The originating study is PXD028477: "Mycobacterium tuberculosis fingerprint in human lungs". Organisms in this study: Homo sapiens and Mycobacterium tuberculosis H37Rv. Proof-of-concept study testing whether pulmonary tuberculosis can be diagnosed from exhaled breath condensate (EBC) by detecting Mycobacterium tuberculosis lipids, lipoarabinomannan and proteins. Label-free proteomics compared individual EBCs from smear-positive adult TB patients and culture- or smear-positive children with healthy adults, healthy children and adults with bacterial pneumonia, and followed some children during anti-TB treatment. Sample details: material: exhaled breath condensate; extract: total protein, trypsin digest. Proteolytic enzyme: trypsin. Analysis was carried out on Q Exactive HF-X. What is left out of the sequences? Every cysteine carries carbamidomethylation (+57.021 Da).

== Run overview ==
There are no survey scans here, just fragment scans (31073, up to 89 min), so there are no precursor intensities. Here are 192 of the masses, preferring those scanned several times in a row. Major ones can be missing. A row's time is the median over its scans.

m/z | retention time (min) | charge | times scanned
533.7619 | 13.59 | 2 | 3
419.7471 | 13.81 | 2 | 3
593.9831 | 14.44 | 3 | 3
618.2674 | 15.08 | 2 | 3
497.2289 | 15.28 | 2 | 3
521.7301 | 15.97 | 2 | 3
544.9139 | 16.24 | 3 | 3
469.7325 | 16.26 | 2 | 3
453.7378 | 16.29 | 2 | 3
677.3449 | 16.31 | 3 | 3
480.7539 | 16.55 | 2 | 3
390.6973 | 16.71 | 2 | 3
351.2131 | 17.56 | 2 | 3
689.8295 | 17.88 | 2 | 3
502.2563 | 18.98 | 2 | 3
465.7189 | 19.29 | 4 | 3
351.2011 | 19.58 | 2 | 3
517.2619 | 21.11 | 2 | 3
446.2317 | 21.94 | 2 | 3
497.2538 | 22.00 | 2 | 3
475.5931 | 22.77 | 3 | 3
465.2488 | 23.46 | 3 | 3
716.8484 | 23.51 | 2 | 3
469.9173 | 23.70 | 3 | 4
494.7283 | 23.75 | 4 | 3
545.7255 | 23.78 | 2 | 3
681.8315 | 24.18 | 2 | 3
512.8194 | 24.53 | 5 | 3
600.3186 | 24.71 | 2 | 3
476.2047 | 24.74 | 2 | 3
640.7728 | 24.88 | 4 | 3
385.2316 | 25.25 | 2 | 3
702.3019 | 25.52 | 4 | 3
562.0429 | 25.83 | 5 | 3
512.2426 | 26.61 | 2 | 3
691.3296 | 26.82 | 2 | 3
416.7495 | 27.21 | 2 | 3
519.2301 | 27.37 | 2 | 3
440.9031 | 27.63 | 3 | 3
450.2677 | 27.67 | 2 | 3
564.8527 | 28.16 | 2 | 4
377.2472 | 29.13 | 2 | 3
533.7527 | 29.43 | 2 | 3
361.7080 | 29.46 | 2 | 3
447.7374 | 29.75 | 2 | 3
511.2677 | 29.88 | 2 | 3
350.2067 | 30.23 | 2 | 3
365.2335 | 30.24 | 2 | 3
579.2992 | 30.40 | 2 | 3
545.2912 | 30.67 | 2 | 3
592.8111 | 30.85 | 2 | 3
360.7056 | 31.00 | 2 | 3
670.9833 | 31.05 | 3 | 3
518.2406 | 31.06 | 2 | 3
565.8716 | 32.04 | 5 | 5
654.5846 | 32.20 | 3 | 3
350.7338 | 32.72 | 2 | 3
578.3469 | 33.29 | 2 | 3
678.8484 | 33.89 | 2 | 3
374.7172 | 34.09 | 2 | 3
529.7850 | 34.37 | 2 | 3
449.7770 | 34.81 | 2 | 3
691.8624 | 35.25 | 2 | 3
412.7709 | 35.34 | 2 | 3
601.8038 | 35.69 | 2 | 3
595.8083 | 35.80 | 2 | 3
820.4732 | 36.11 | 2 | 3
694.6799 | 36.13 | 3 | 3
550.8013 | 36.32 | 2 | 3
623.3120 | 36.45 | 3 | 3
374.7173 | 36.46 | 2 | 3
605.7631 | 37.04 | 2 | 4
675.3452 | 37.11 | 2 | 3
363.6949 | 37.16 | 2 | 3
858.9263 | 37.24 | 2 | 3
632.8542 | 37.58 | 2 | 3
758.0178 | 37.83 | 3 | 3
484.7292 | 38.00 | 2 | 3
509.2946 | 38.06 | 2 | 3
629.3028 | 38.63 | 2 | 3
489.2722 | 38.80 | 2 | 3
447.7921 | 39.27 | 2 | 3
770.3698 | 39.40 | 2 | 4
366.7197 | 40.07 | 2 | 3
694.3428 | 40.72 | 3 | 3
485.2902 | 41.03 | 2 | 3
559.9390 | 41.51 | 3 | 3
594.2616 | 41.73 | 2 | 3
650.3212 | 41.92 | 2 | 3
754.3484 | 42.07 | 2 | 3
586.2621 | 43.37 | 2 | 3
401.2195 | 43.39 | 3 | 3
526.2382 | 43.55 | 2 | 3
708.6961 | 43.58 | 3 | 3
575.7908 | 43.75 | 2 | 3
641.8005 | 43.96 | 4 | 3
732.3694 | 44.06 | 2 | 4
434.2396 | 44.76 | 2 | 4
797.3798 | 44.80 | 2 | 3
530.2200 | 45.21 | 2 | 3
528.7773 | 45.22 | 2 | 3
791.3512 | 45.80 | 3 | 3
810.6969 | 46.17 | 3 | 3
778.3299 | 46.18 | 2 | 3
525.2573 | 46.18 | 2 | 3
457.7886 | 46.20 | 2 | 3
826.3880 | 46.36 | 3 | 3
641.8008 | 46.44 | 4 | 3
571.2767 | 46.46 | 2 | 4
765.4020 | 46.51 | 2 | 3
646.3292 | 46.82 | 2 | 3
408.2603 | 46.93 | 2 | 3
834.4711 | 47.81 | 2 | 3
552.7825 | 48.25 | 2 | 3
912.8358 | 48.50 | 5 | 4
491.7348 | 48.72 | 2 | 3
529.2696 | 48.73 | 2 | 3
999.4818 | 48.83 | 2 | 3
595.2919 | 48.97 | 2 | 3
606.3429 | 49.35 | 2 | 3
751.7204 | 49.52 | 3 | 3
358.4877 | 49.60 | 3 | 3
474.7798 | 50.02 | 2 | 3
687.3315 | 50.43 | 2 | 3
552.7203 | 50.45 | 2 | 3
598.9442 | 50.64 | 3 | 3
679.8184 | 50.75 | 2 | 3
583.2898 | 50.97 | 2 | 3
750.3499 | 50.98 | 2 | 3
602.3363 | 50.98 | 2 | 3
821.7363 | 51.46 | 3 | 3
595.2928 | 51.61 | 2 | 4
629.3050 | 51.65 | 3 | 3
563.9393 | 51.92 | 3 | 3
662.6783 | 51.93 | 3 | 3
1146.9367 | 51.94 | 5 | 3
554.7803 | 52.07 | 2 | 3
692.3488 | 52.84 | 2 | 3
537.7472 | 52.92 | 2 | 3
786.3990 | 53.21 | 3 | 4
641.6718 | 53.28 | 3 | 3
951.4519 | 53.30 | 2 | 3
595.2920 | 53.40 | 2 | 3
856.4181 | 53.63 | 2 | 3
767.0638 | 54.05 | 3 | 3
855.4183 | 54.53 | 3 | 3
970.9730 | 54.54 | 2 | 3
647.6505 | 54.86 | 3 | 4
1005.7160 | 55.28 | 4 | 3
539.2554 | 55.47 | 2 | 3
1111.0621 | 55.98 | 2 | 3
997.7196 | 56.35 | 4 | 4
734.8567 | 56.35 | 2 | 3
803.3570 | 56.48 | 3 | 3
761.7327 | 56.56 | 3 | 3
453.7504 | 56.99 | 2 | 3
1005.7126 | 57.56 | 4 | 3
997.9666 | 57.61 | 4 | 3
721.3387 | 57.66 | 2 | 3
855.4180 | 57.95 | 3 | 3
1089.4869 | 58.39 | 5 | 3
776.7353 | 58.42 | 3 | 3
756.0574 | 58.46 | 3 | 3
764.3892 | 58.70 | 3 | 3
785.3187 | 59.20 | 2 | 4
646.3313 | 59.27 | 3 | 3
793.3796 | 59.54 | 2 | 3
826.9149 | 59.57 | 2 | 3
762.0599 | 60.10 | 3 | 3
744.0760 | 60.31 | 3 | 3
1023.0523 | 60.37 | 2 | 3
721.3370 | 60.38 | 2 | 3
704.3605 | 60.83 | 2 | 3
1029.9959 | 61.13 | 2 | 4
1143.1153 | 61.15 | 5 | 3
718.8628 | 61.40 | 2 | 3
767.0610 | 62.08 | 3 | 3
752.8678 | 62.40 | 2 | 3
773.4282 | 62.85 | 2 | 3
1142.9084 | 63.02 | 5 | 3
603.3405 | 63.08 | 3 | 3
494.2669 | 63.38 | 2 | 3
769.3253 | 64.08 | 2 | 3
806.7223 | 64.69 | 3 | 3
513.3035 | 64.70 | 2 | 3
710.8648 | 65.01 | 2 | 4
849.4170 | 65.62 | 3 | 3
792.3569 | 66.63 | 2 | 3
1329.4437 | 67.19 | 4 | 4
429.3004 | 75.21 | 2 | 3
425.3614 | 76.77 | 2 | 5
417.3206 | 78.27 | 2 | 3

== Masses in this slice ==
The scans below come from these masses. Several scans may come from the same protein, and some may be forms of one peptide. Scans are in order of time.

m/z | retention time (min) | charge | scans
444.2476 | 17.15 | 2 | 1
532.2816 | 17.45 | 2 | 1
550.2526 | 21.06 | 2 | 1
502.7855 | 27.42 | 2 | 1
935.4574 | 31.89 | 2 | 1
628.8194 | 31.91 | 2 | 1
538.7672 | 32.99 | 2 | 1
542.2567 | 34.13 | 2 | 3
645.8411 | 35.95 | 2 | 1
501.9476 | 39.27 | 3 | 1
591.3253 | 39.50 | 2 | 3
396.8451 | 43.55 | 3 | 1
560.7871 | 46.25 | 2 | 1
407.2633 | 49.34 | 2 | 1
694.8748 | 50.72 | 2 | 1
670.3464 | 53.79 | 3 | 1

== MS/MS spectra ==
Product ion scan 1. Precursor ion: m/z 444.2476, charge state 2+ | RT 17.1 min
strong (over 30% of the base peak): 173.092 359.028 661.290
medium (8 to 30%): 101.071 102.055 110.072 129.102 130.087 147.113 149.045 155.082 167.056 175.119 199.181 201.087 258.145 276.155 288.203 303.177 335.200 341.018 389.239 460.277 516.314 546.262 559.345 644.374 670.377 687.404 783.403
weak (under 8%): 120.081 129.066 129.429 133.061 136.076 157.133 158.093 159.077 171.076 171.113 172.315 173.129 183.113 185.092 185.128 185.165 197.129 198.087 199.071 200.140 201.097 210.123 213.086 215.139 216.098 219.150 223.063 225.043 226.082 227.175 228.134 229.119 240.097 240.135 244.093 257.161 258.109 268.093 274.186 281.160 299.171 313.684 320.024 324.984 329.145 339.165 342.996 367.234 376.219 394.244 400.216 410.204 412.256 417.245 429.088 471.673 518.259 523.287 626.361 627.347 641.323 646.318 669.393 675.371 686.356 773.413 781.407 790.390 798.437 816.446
Call: AEQVALEK 99%
From: Uncharacterized protein Rv1813c (Rv1813c, P9WLS1, Mycobacterium tuberculosis)
Fragment ions: {"101.071": "imm(Q)", "102.055": "imm(E)", "129.102": "y1-18", "130.087": "y1-17", "147.113": "y1", "173.092": "a2", "201.087": "b2", "258.145": "y2-18", "276.155": "y2", "299.171": "int QVA", "329.145": "b3", "335.200": "y6-18^2", "389.239": "y3", "400.216": "y7-17^2", "410.204": "b4-18", "412.256": "int QVAL", "460.277": "y4", "559.345": "y5", "669.393": "y6-18", "670.377": "y6-17", "687.404": "y6", "798.437": "y7-18", "816.446": "y7"}

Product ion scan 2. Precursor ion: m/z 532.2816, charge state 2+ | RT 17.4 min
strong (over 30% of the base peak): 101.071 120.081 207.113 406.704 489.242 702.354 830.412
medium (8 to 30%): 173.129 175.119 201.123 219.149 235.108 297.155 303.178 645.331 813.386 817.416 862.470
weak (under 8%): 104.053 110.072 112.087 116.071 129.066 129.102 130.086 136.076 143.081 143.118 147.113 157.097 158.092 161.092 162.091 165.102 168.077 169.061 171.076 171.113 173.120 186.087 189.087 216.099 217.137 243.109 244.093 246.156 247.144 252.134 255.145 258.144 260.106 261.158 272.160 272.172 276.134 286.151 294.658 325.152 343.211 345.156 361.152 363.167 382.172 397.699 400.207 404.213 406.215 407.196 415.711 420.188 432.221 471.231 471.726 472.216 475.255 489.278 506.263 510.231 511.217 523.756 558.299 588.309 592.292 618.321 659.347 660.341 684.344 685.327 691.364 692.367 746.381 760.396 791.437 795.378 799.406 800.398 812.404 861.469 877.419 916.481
Call: FVGTTSQAPR 99%
From: Long conserved protein (Rv2566, Q50732, Mycobacterium tuberculosis)
Fragment ions: {"101.071": "imm(Q)", "112.087": "imm(R-17)", "120.081": "imm(F)", "158.092": "y1-17", "175.119": "y1", "219.149": "a2", "247.144": "b2", "255.145": "y2-17", "272.172": "y2", "343.211": "y3", "400.207": "y8-18^2", "506.263": "b5", "558.299": "y5", "659.347": "y6", "760.396": "y7", "799.406": "y8-18", "817.416": "y8", "916.481": "y9"}
Likely co-fragmented peptide: TVAVVSTQEK [z=2] - y1 147.113, b2 201.123, b3 272.160, y3 404.213, y5 592.292, y6 691.364, y8 861.469

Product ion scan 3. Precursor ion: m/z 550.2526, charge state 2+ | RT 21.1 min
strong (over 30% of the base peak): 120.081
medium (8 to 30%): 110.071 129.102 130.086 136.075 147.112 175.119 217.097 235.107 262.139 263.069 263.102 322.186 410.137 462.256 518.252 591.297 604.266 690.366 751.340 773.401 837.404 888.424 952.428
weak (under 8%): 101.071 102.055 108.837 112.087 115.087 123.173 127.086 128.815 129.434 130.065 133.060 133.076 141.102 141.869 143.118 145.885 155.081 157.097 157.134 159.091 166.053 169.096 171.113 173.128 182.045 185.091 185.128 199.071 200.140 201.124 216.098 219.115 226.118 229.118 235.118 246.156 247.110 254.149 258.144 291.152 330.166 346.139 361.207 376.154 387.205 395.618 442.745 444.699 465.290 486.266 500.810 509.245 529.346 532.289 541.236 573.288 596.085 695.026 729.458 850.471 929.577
Call: FDM[+15.9949]VETVDK 99%
From: DUF4333 domain-containing protein (Rv3033, I6YAY5, Mycobacterium tuberculosis)
Fragment ions: {"102.055": "imm(E)", "120.081": "imm(F)", "129.102": "y1-18", "130.086": "y1-17", "147.112": "y1", "173.128": "int TV-28", "201.124": "int TV", "219.115": "int M[+15.9949]V-28", "229.118": "int VE", "235.107": "a2", "247.110": "int M[+15.9949]V", "262.139": "y2", "263.069": "int DM[+15.9949]", "263.102": "b2", "330.166": "int VET", "346.139": "b3-64", "361.207": "y3", "376.154": "int M[+15.9949]VE", "410.137": "b3", "462.256": "y4", "518.252": "precursor-64^2", "573.288": "y5-18", "591.297": "y5", "690.366": "y6", "773.401": "y7-64", "837.404": "y7", "888.424": "y8-64", "952.428": "y8"}

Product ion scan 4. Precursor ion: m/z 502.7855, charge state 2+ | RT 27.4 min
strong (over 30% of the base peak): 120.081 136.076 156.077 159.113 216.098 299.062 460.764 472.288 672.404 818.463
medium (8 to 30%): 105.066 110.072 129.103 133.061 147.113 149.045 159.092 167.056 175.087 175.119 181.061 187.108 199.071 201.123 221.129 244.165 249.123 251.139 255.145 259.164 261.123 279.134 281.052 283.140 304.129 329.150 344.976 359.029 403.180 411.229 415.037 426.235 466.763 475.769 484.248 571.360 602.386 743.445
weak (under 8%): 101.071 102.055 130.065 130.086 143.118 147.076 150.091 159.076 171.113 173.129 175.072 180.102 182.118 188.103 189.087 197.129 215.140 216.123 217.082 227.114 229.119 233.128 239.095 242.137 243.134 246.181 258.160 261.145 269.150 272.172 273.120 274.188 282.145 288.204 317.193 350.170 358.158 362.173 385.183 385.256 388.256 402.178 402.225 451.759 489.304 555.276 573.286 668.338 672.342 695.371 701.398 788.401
Call: SVSELTAAVK 99%
From: Diaminopimelate decarboxylase (lysA, P9WIU7, Mycobacterium tuberculosis)
Fragment ions: {"102.055": "imm(E)", "129.103": "y1-18", "130.086": "y1-17", "147.113": "y1", "159.113": "a2", "187.108": "b2", "246.181": "y2", "388.256": "y4", "403.180": "b4", "489.304": "y5", "602.386": "y6", "818.463": "y8"}

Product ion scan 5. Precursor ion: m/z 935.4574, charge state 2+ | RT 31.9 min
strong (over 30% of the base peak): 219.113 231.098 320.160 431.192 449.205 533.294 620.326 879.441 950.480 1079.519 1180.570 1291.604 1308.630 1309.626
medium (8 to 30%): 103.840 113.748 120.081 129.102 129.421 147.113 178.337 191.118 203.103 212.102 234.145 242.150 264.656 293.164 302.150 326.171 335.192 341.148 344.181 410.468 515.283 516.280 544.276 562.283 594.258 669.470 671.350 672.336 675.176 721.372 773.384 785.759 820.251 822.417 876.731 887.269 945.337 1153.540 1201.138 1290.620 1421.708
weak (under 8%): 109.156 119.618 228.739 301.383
Call: AFTELQTEAGTTSPTTSK 99%
From: Probable diacyglycerol O-acyltransferase Tgs4 (tgs4, P9WKC3, Mycobacterium tuberculosis)
Fragment ions: {"120.081": "imm(F)", "129.102": "y1-18", "147.113": "y1", "191.118": "a2", "203.103": "int TT", "219.113": "b2", "231.098": "int TE", "234.145": "y2", "242.150": "int LQ", "302.150": "b3-18", "320.160": "b3", "326.171": "int TEL-18", "335.192": "y3", "344.181": "int TEL", "431.192": "b4-18", "449.205": "b4", "515.283": "y5-18", "533.294": "y5", "544.276": "b5-18", "562.283": "b5", "620.326": "y6", "672.336": "b6-18", "721.372": "y7", "773.384": "b7-18", "822.417": "y8", "879.441": "y9", "950.480": "y10", "1079.519": "y11", "1180.570": "y12", "1290.620": "y13-18", "1291.604": "y13-17", "1308.630": "y13", "1309.626": "y13 iso1", "1421.708": "y14"}

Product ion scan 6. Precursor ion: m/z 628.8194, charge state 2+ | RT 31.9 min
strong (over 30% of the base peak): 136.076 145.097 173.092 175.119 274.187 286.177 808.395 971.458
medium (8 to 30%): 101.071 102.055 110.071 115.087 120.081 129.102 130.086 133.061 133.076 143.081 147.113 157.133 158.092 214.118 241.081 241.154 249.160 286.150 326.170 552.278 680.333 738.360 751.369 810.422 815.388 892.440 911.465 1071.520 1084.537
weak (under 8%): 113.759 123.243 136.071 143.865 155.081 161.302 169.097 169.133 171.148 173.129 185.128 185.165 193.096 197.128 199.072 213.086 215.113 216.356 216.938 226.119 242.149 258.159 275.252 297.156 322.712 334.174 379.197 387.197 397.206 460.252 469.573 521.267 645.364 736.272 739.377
Call: TALYGAQYDVR 99%
From: Diaminopimelate decarboxylase (lysA, P9WIU7, Mycobacterium tuberculosis)
Fragment ions: {"101.071": "imm(Q)", "136.076": "imm(Y)", "145.097": "a2", "155.081": "b2-18", "157.133": "int AL-28", "158.092": "y1-17", "173.092": "b2", "175.119": "y1", "185.128": "int AL", "274.187": "y2", "286.177": "b3", "334.174": "int LYG", "552.278": "y4", "680.333": "y5", "751.369": "y6", "808.395": "y7", "971.458": "y8", "1084.537": "y9"}

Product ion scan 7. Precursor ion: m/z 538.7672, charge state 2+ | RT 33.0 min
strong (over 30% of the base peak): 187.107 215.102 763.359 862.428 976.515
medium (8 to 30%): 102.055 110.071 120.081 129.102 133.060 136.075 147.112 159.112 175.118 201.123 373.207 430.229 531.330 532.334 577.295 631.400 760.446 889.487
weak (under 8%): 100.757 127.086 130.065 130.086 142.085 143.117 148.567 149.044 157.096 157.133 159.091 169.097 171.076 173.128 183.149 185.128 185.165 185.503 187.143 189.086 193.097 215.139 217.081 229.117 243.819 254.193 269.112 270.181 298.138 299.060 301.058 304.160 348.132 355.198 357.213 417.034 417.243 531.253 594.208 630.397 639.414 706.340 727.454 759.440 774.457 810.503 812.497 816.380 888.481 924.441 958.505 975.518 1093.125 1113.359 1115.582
Call: DVVGEFGPEK 99%
From: Diaminopimelate decarboxylase (lysA, P9WIU7, Mycobacterium tuberculosis)
Fragment ions: {"102.055": "imm(E)", "120.081": "imm(F)", "129.102": "y1-18", "130.086": "y1-17", "147.112": "y1", "157.096": "int VG", "187.107": "a2", "215.102": "b2", "355.198": "y3-18", "373.207": "y3", "430.229": "y4", "577.295": "y5", "706.340": "y6", "763.359": "y7", "862.428": "y8"}

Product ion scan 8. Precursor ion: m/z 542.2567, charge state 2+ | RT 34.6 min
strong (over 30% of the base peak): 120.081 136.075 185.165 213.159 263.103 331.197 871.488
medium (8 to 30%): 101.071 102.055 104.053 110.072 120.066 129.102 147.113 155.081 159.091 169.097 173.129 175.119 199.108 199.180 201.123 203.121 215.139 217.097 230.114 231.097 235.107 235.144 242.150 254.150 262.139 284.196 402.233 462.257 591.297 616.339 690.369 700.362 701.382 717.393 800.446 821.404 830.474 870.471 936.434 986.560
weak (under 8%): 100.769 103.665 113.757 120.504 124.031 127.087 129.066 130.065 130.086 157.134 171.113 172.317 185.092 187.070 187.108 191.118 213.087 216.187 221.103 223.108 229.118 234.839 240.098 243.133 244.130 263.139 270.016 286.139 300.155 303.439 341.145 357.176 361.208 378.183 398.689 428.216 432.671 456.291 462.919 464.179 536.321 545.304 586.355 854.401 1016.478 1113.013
Against scan 3, the neutral mass is about 15.99 Da lighter. Recurring here: scan 3's b2, y1, y2, y3, y4, y5 and y6. Moved by the same mass: scan 3's y7 to 821.404, y8 to 936.434.
Call: FDMVETVDK 99%
From: DUF4333 domain-containing protein (Rv3033, I6YAY5, Mycobacterium tuberculosis)
Fragment ions: {"102.055": "imm(E)", "104.053": "imm(M)", "120.081": "imm(F)", "129.102": "y1-18", "130.086": "y1-17", "147.113": "y1", "235.107": "a2", "244.130": "y2-18", "262.139": "y2", "263.103": "b2", "361.208": "y3", "462.257": "y4", "591.297": "y5", "690.369": "y6", "821.404": "y7", "936.434": "y8"}
Likely co-fragmented peptide: VIAVDAIAPSK [z=2] - b2 213.159, b3 284.196, y3 331.197, y4 402.233, y6 586.355, y7 701.382, y8 800.446, y9 871.488

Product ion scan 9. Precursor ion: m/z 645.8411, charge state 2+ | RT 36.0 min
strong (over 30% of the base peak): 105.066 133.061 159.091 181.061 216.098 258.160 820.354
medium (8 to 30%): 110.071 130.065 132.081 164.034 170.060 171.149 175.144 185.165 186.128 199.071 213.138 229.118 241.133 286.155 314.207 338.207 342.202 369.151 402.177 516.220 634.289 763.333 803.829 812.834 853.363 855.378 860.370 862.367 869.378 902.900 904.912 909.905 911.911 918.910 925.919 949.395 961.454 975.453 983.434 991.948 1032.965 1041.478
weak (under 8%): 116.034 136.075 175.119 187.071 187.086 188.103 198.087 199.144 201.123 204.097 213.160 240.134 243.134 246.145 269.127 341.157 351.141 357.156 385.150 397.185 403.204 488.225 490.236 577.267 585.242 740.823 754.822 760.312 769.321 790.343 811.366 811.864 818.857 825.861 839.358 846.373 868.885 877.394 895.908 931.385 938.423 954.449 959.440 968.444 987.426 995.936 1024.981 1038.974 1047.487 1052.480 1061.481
Call: GGGAATMLVVGTEK 60%
From: Mycobacterial beta-ketoacyl-[acyl-carrier-protein] synthase III (fabH, P9WNG3, Mycobacterium tuberculosis), if the peptide is right
Fragment ions: {"397.185": "b6-18"}

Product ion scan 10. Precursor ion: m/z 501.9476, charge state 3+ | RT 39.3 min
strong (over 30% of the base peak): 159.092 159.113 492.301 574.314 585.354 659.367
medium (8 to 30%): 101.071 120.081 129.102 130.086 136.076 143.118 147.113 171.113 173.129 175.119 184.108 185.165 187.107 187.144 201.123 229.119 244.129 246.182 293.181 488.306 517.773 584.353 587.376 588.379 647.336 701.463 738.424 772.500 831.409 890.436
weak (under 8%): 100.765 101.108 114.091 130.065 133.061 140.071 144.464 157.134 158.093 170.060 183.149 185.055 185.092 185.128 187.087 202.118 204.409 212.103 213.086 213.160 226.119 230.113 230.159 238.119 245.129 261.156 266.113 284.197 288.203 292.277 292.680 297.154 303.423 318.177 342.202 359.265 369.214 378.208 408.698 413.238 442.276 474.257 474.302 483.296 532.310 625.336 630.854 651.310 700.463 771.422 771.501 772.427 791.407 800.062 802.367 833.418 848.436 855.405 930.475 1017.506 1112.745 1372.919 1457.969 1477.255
Call: SVGLLSVGAYRPER 99%
From: Mycobacterial beta-ketoacyl-[acyl-carrier-protein] synthase III (fabH, P9WNG3, Mycobacterium tuberculosis)
Fragment ions: {"136.076": "imm(Y)", "158.093": "y1-17", "159.113": "a2", "175.119": "y1", "187.107": "b2", "226.119": "b3-18", "244.129": "b3", "284.197": "int GLL", "474.257": "y8^2", "517.773": "y9^2", "574.314": "y10^2", "630.854": "y11^2", "659.367": "y12^2", "791.407": "y6", "831.409": "y7-17", "848.436": "y7", "930.475": "y8-17", "1017.506": "y9-17"}

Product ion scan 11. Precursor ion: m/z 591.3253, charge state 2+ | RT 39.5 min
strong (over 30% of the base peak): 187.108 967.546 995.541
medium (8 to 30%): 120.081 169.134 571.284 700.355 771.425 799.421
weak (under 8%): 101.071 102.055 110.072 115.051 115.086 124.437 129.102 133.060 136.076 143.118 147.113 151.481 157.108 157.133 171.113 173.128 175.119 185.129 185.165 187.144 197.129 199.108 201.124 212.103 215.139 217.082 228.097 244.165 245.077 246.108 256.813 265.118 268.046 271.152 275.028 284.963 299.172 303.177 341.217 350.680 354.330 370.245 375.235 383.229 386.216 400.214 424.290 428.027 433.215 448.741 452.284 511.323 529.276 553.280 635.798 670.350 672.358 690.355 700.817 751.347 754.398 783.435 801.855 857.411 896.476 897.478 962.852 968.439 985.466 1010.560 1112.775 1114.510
Call: NRPGAGFVPVPA 99%
From: Possible protease (Rv3668c, I6YGW2, Mycobacterium tuberculosis)
Fragment ions: {"120.081": "imm(F)", "169.134": "int VP-28", "187.108": "y2", "197.129": "int VP", "271.152": "b2", "350.680": "b7^2", "383.229": "y4", "400.214": "b8^2", "448.741": "b9^2", "529.276": "int PGAGFV", "553.280": "b6", "672.358": "a7", "700.355": "b7", "771.425": "a8", "799.421": "b8", "896.476": "b9", "967.546": "a10", "995.541": "b10"}

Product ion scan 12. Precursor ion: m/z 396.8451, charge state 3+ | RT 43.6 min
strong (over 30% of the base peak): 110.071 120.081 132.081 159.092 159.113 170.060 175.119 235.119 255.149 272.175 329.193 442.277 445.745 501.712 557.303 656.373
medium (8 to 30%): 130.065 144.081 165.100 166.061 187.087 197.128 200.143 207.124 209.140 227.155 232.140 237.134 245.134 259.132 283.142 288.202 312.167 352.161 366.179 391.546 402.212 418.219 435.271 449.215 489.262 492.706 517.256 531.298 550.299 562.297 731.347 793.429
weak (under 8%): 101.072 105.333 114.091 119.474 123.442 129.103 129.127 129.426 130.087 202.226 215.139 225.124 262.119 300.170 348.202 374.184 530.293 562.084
Call: none found
Seems to contain ions of: WLPHVDIPGR [z=3] - y1 175.119, y2 232.140, b2 300.170, y3 329.193, y4 442.277, y5 557.303, y6 656.373, y7 793.429

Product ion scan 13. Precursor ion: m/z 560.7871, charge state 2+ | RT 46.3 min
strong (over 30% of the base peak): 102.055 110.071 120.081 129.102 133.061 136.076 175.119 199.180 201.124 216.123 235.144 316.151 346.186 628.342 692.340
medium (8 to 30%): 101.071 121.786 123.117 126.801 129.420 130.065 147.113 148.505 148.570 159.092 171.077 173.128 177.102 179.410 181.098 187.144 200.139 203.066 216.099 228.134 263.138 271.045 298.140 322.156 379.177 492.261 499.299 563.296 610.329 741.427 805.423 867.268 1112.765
Call: SDLLEAIGM[+15.9949]R 99%
From: Probable transcriptional regulatory protein (Probably AsnC-family) (Rv3050c, I6XG13, Mycobacterium tuberculosis)
Fragment ions: {"102.055": "imm(E)", "175.119": "y1", "203.066": "b2", "298.140": "b3-18", "316.151": "b3", "322.156": "y2", "379.177": "y3", "492.261": "y4", "499.299": "y5-64", "563.296": "y5", "628.342": "y6-64", "692.340": "y6", "741.427": "y7-64", "805.423": "y7"}

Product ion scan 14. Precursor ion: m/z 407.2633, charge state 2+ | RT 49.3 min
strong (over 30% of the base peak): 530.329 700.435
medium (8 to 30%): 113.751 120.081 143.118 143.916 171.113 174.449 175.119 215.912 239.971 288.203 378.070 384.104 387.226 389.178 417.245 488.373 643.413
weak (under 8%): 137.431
Call: LGLLELR 99%
From: Long conserved protein (Rv2566, Q50732, Mycobacterium tuberculosis)
Fragment ions: {"143.118": "a2", "171.113": "b2", "175.119": "y1", "288.203": "y2", "417.245": "y3", "530.329": "y4", "643.413": "y5", "700.435": "y6"}

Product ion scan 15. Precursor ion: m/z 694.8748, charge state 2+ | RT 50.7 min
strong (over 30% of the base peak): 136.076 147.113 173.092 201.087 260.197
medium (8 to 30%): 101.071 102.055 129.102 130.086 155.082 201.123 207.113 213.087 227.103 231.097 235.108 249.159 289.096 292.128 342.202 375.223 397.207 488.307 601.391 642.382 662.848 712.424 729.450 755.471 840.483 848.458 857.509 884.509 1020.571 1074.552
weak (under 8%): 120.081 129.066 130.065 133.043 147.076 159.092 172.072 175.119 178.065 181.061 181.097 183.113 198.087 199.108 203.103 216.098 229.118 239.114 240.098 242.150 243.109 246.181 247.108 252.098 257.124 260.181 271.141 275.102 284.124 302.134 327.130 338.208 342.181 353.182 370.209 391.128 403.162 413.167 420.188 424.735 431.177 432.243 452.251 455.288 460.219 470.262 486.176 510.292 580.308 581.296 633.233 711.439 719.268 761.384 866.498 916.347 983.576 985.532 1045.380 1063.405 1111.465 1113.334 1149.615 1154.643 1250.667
Call: AYGNVELPLADVK 99%
From: Probable diacyglycerol O-acyltransferase Tgs4 (tgs4, P9WKC3, Mycobacterium tuberculosis)
Fragment ions: {"102.055": "imm(E)", "129.102": "y1-18", "130.086": "y1-17", "136.076": "imm(Y)", "147.113": "y1", "207.113": "a2", "235.108": "b2", "246.181": "y2", "271.141": "int GNV", "292.128": "b3", "342.202": "int VEL", "397.207": "int PLAD", "432.243": "y4", "642.382": "y6", "755.471": "y7", "866.498": "y8-18", "884.509": "y8", "983.576": "y9", "1154.643": "y11"}

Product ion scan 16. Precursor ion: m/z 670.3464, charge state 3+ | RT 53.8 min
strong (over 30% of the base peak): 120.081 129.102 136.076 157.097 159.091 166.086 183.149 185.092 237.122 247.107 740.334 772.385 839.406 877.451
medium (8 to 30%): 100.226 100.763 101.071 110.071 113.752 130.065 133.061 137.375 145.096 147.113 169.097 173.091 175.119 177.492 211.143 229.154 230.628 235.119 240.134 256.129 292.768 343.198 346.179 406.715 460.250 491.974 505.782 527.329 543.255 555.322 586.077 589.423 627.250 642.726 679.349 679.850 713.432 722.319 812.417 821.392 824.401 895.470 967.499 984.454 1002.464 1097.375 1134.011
Call: SPAPLWGDTSFHSVAPALR 90%
From: Gamma-glutamyl-hercynylcysteine sulfoxide hydrolase (egtC, O69670, Mycobacterium tuberculosis)
Fragment ions: {"110.071": "imm(H)", "120.081": "imm(F)", "157.097": "a2", "159.091": "imm(W)", "175.119": "y1", "185.092": "b2", "240.134": "int APA", "256.129": "b3", "527.329": "y5", "679.349": "y13^2", "679.850": "y13^2 iso1", "713.432": "y7", "772.385": "y14^2", "824.401": "b8", "877.451": "y16^2"}

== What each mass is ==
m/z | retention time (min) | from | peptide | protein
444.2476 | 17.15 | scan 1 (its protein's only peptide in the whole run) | AEQVALEK | Rv1813c (rests on one peptide)
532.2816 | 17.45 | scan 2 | FVGTTSQAPR | Long conserved protein (Q50732)
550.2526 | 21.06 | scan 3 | FDM[+15.9949]VETVDK | DUF4333 domain-containing protein (I6YAY5)
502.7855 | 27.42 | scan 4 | SVSELTAAVK | lysA
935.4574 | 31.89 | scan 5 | AFTELQTEAGTTSPTTSK | tgs4
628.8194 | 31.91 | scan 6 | TALYGAQYDVR | lysA
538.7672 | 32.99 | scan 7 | DVVGEFGPEK | lysA
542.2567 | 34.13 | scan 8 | FDMVETVDK | DUF4333 domain-containing protein (I6YAY5)
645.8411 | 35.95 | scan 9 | GGGAATMLVVGTEK (uncertain) | fabH, if the peptide is right
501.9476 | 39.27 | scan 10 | SVGLLSVGAYRPER | fabH
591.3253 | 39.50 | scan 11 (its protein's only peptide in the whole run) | NRPGAGFVPVPA | Possible protease (I6YGW2) (rests on one peptide)
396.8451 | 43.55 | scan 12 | no label | -
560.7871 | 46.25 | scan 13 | SDLLEAIGM[+15.9949]R | Probable transcriptional regulatory protein (Probably AsnC-family) (I6XG13)
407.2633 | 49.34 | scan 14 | LGLLELR | Long conserved protein (Q50732)
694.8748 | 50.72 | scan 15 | AYGNVELPLADVK | tgs4
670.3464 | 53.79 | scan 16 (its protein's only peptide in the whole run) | SPAPLWGDTSFHSVAPALR | egtC (rests on one peptide)

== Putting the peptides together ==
- Scans 2 and 14: 2 peptides of Long conserved protein (Rv2566, Q50732, Mycobacterium tuberculosis). These scans cover residues 782-791 and 862-868 of its 1140 residues.
- Scans 4, 6 and 7: 3 peptides of Diaminopimelate decarboxylase (lysA, P9WIU7, Mycobacterium tuberculosis). These scans cover residues 119-128, 237-246 and 345-355 of its 447 residues.
- Scans 5 and 15: 2 peptides of Probable diacyglycerol O-acyltransferase Tgs4 (tgs4, P9WKC3, Mycobacterium tuberculosis). These scans cover residues 247-259 and 453-470 of its 474 residues.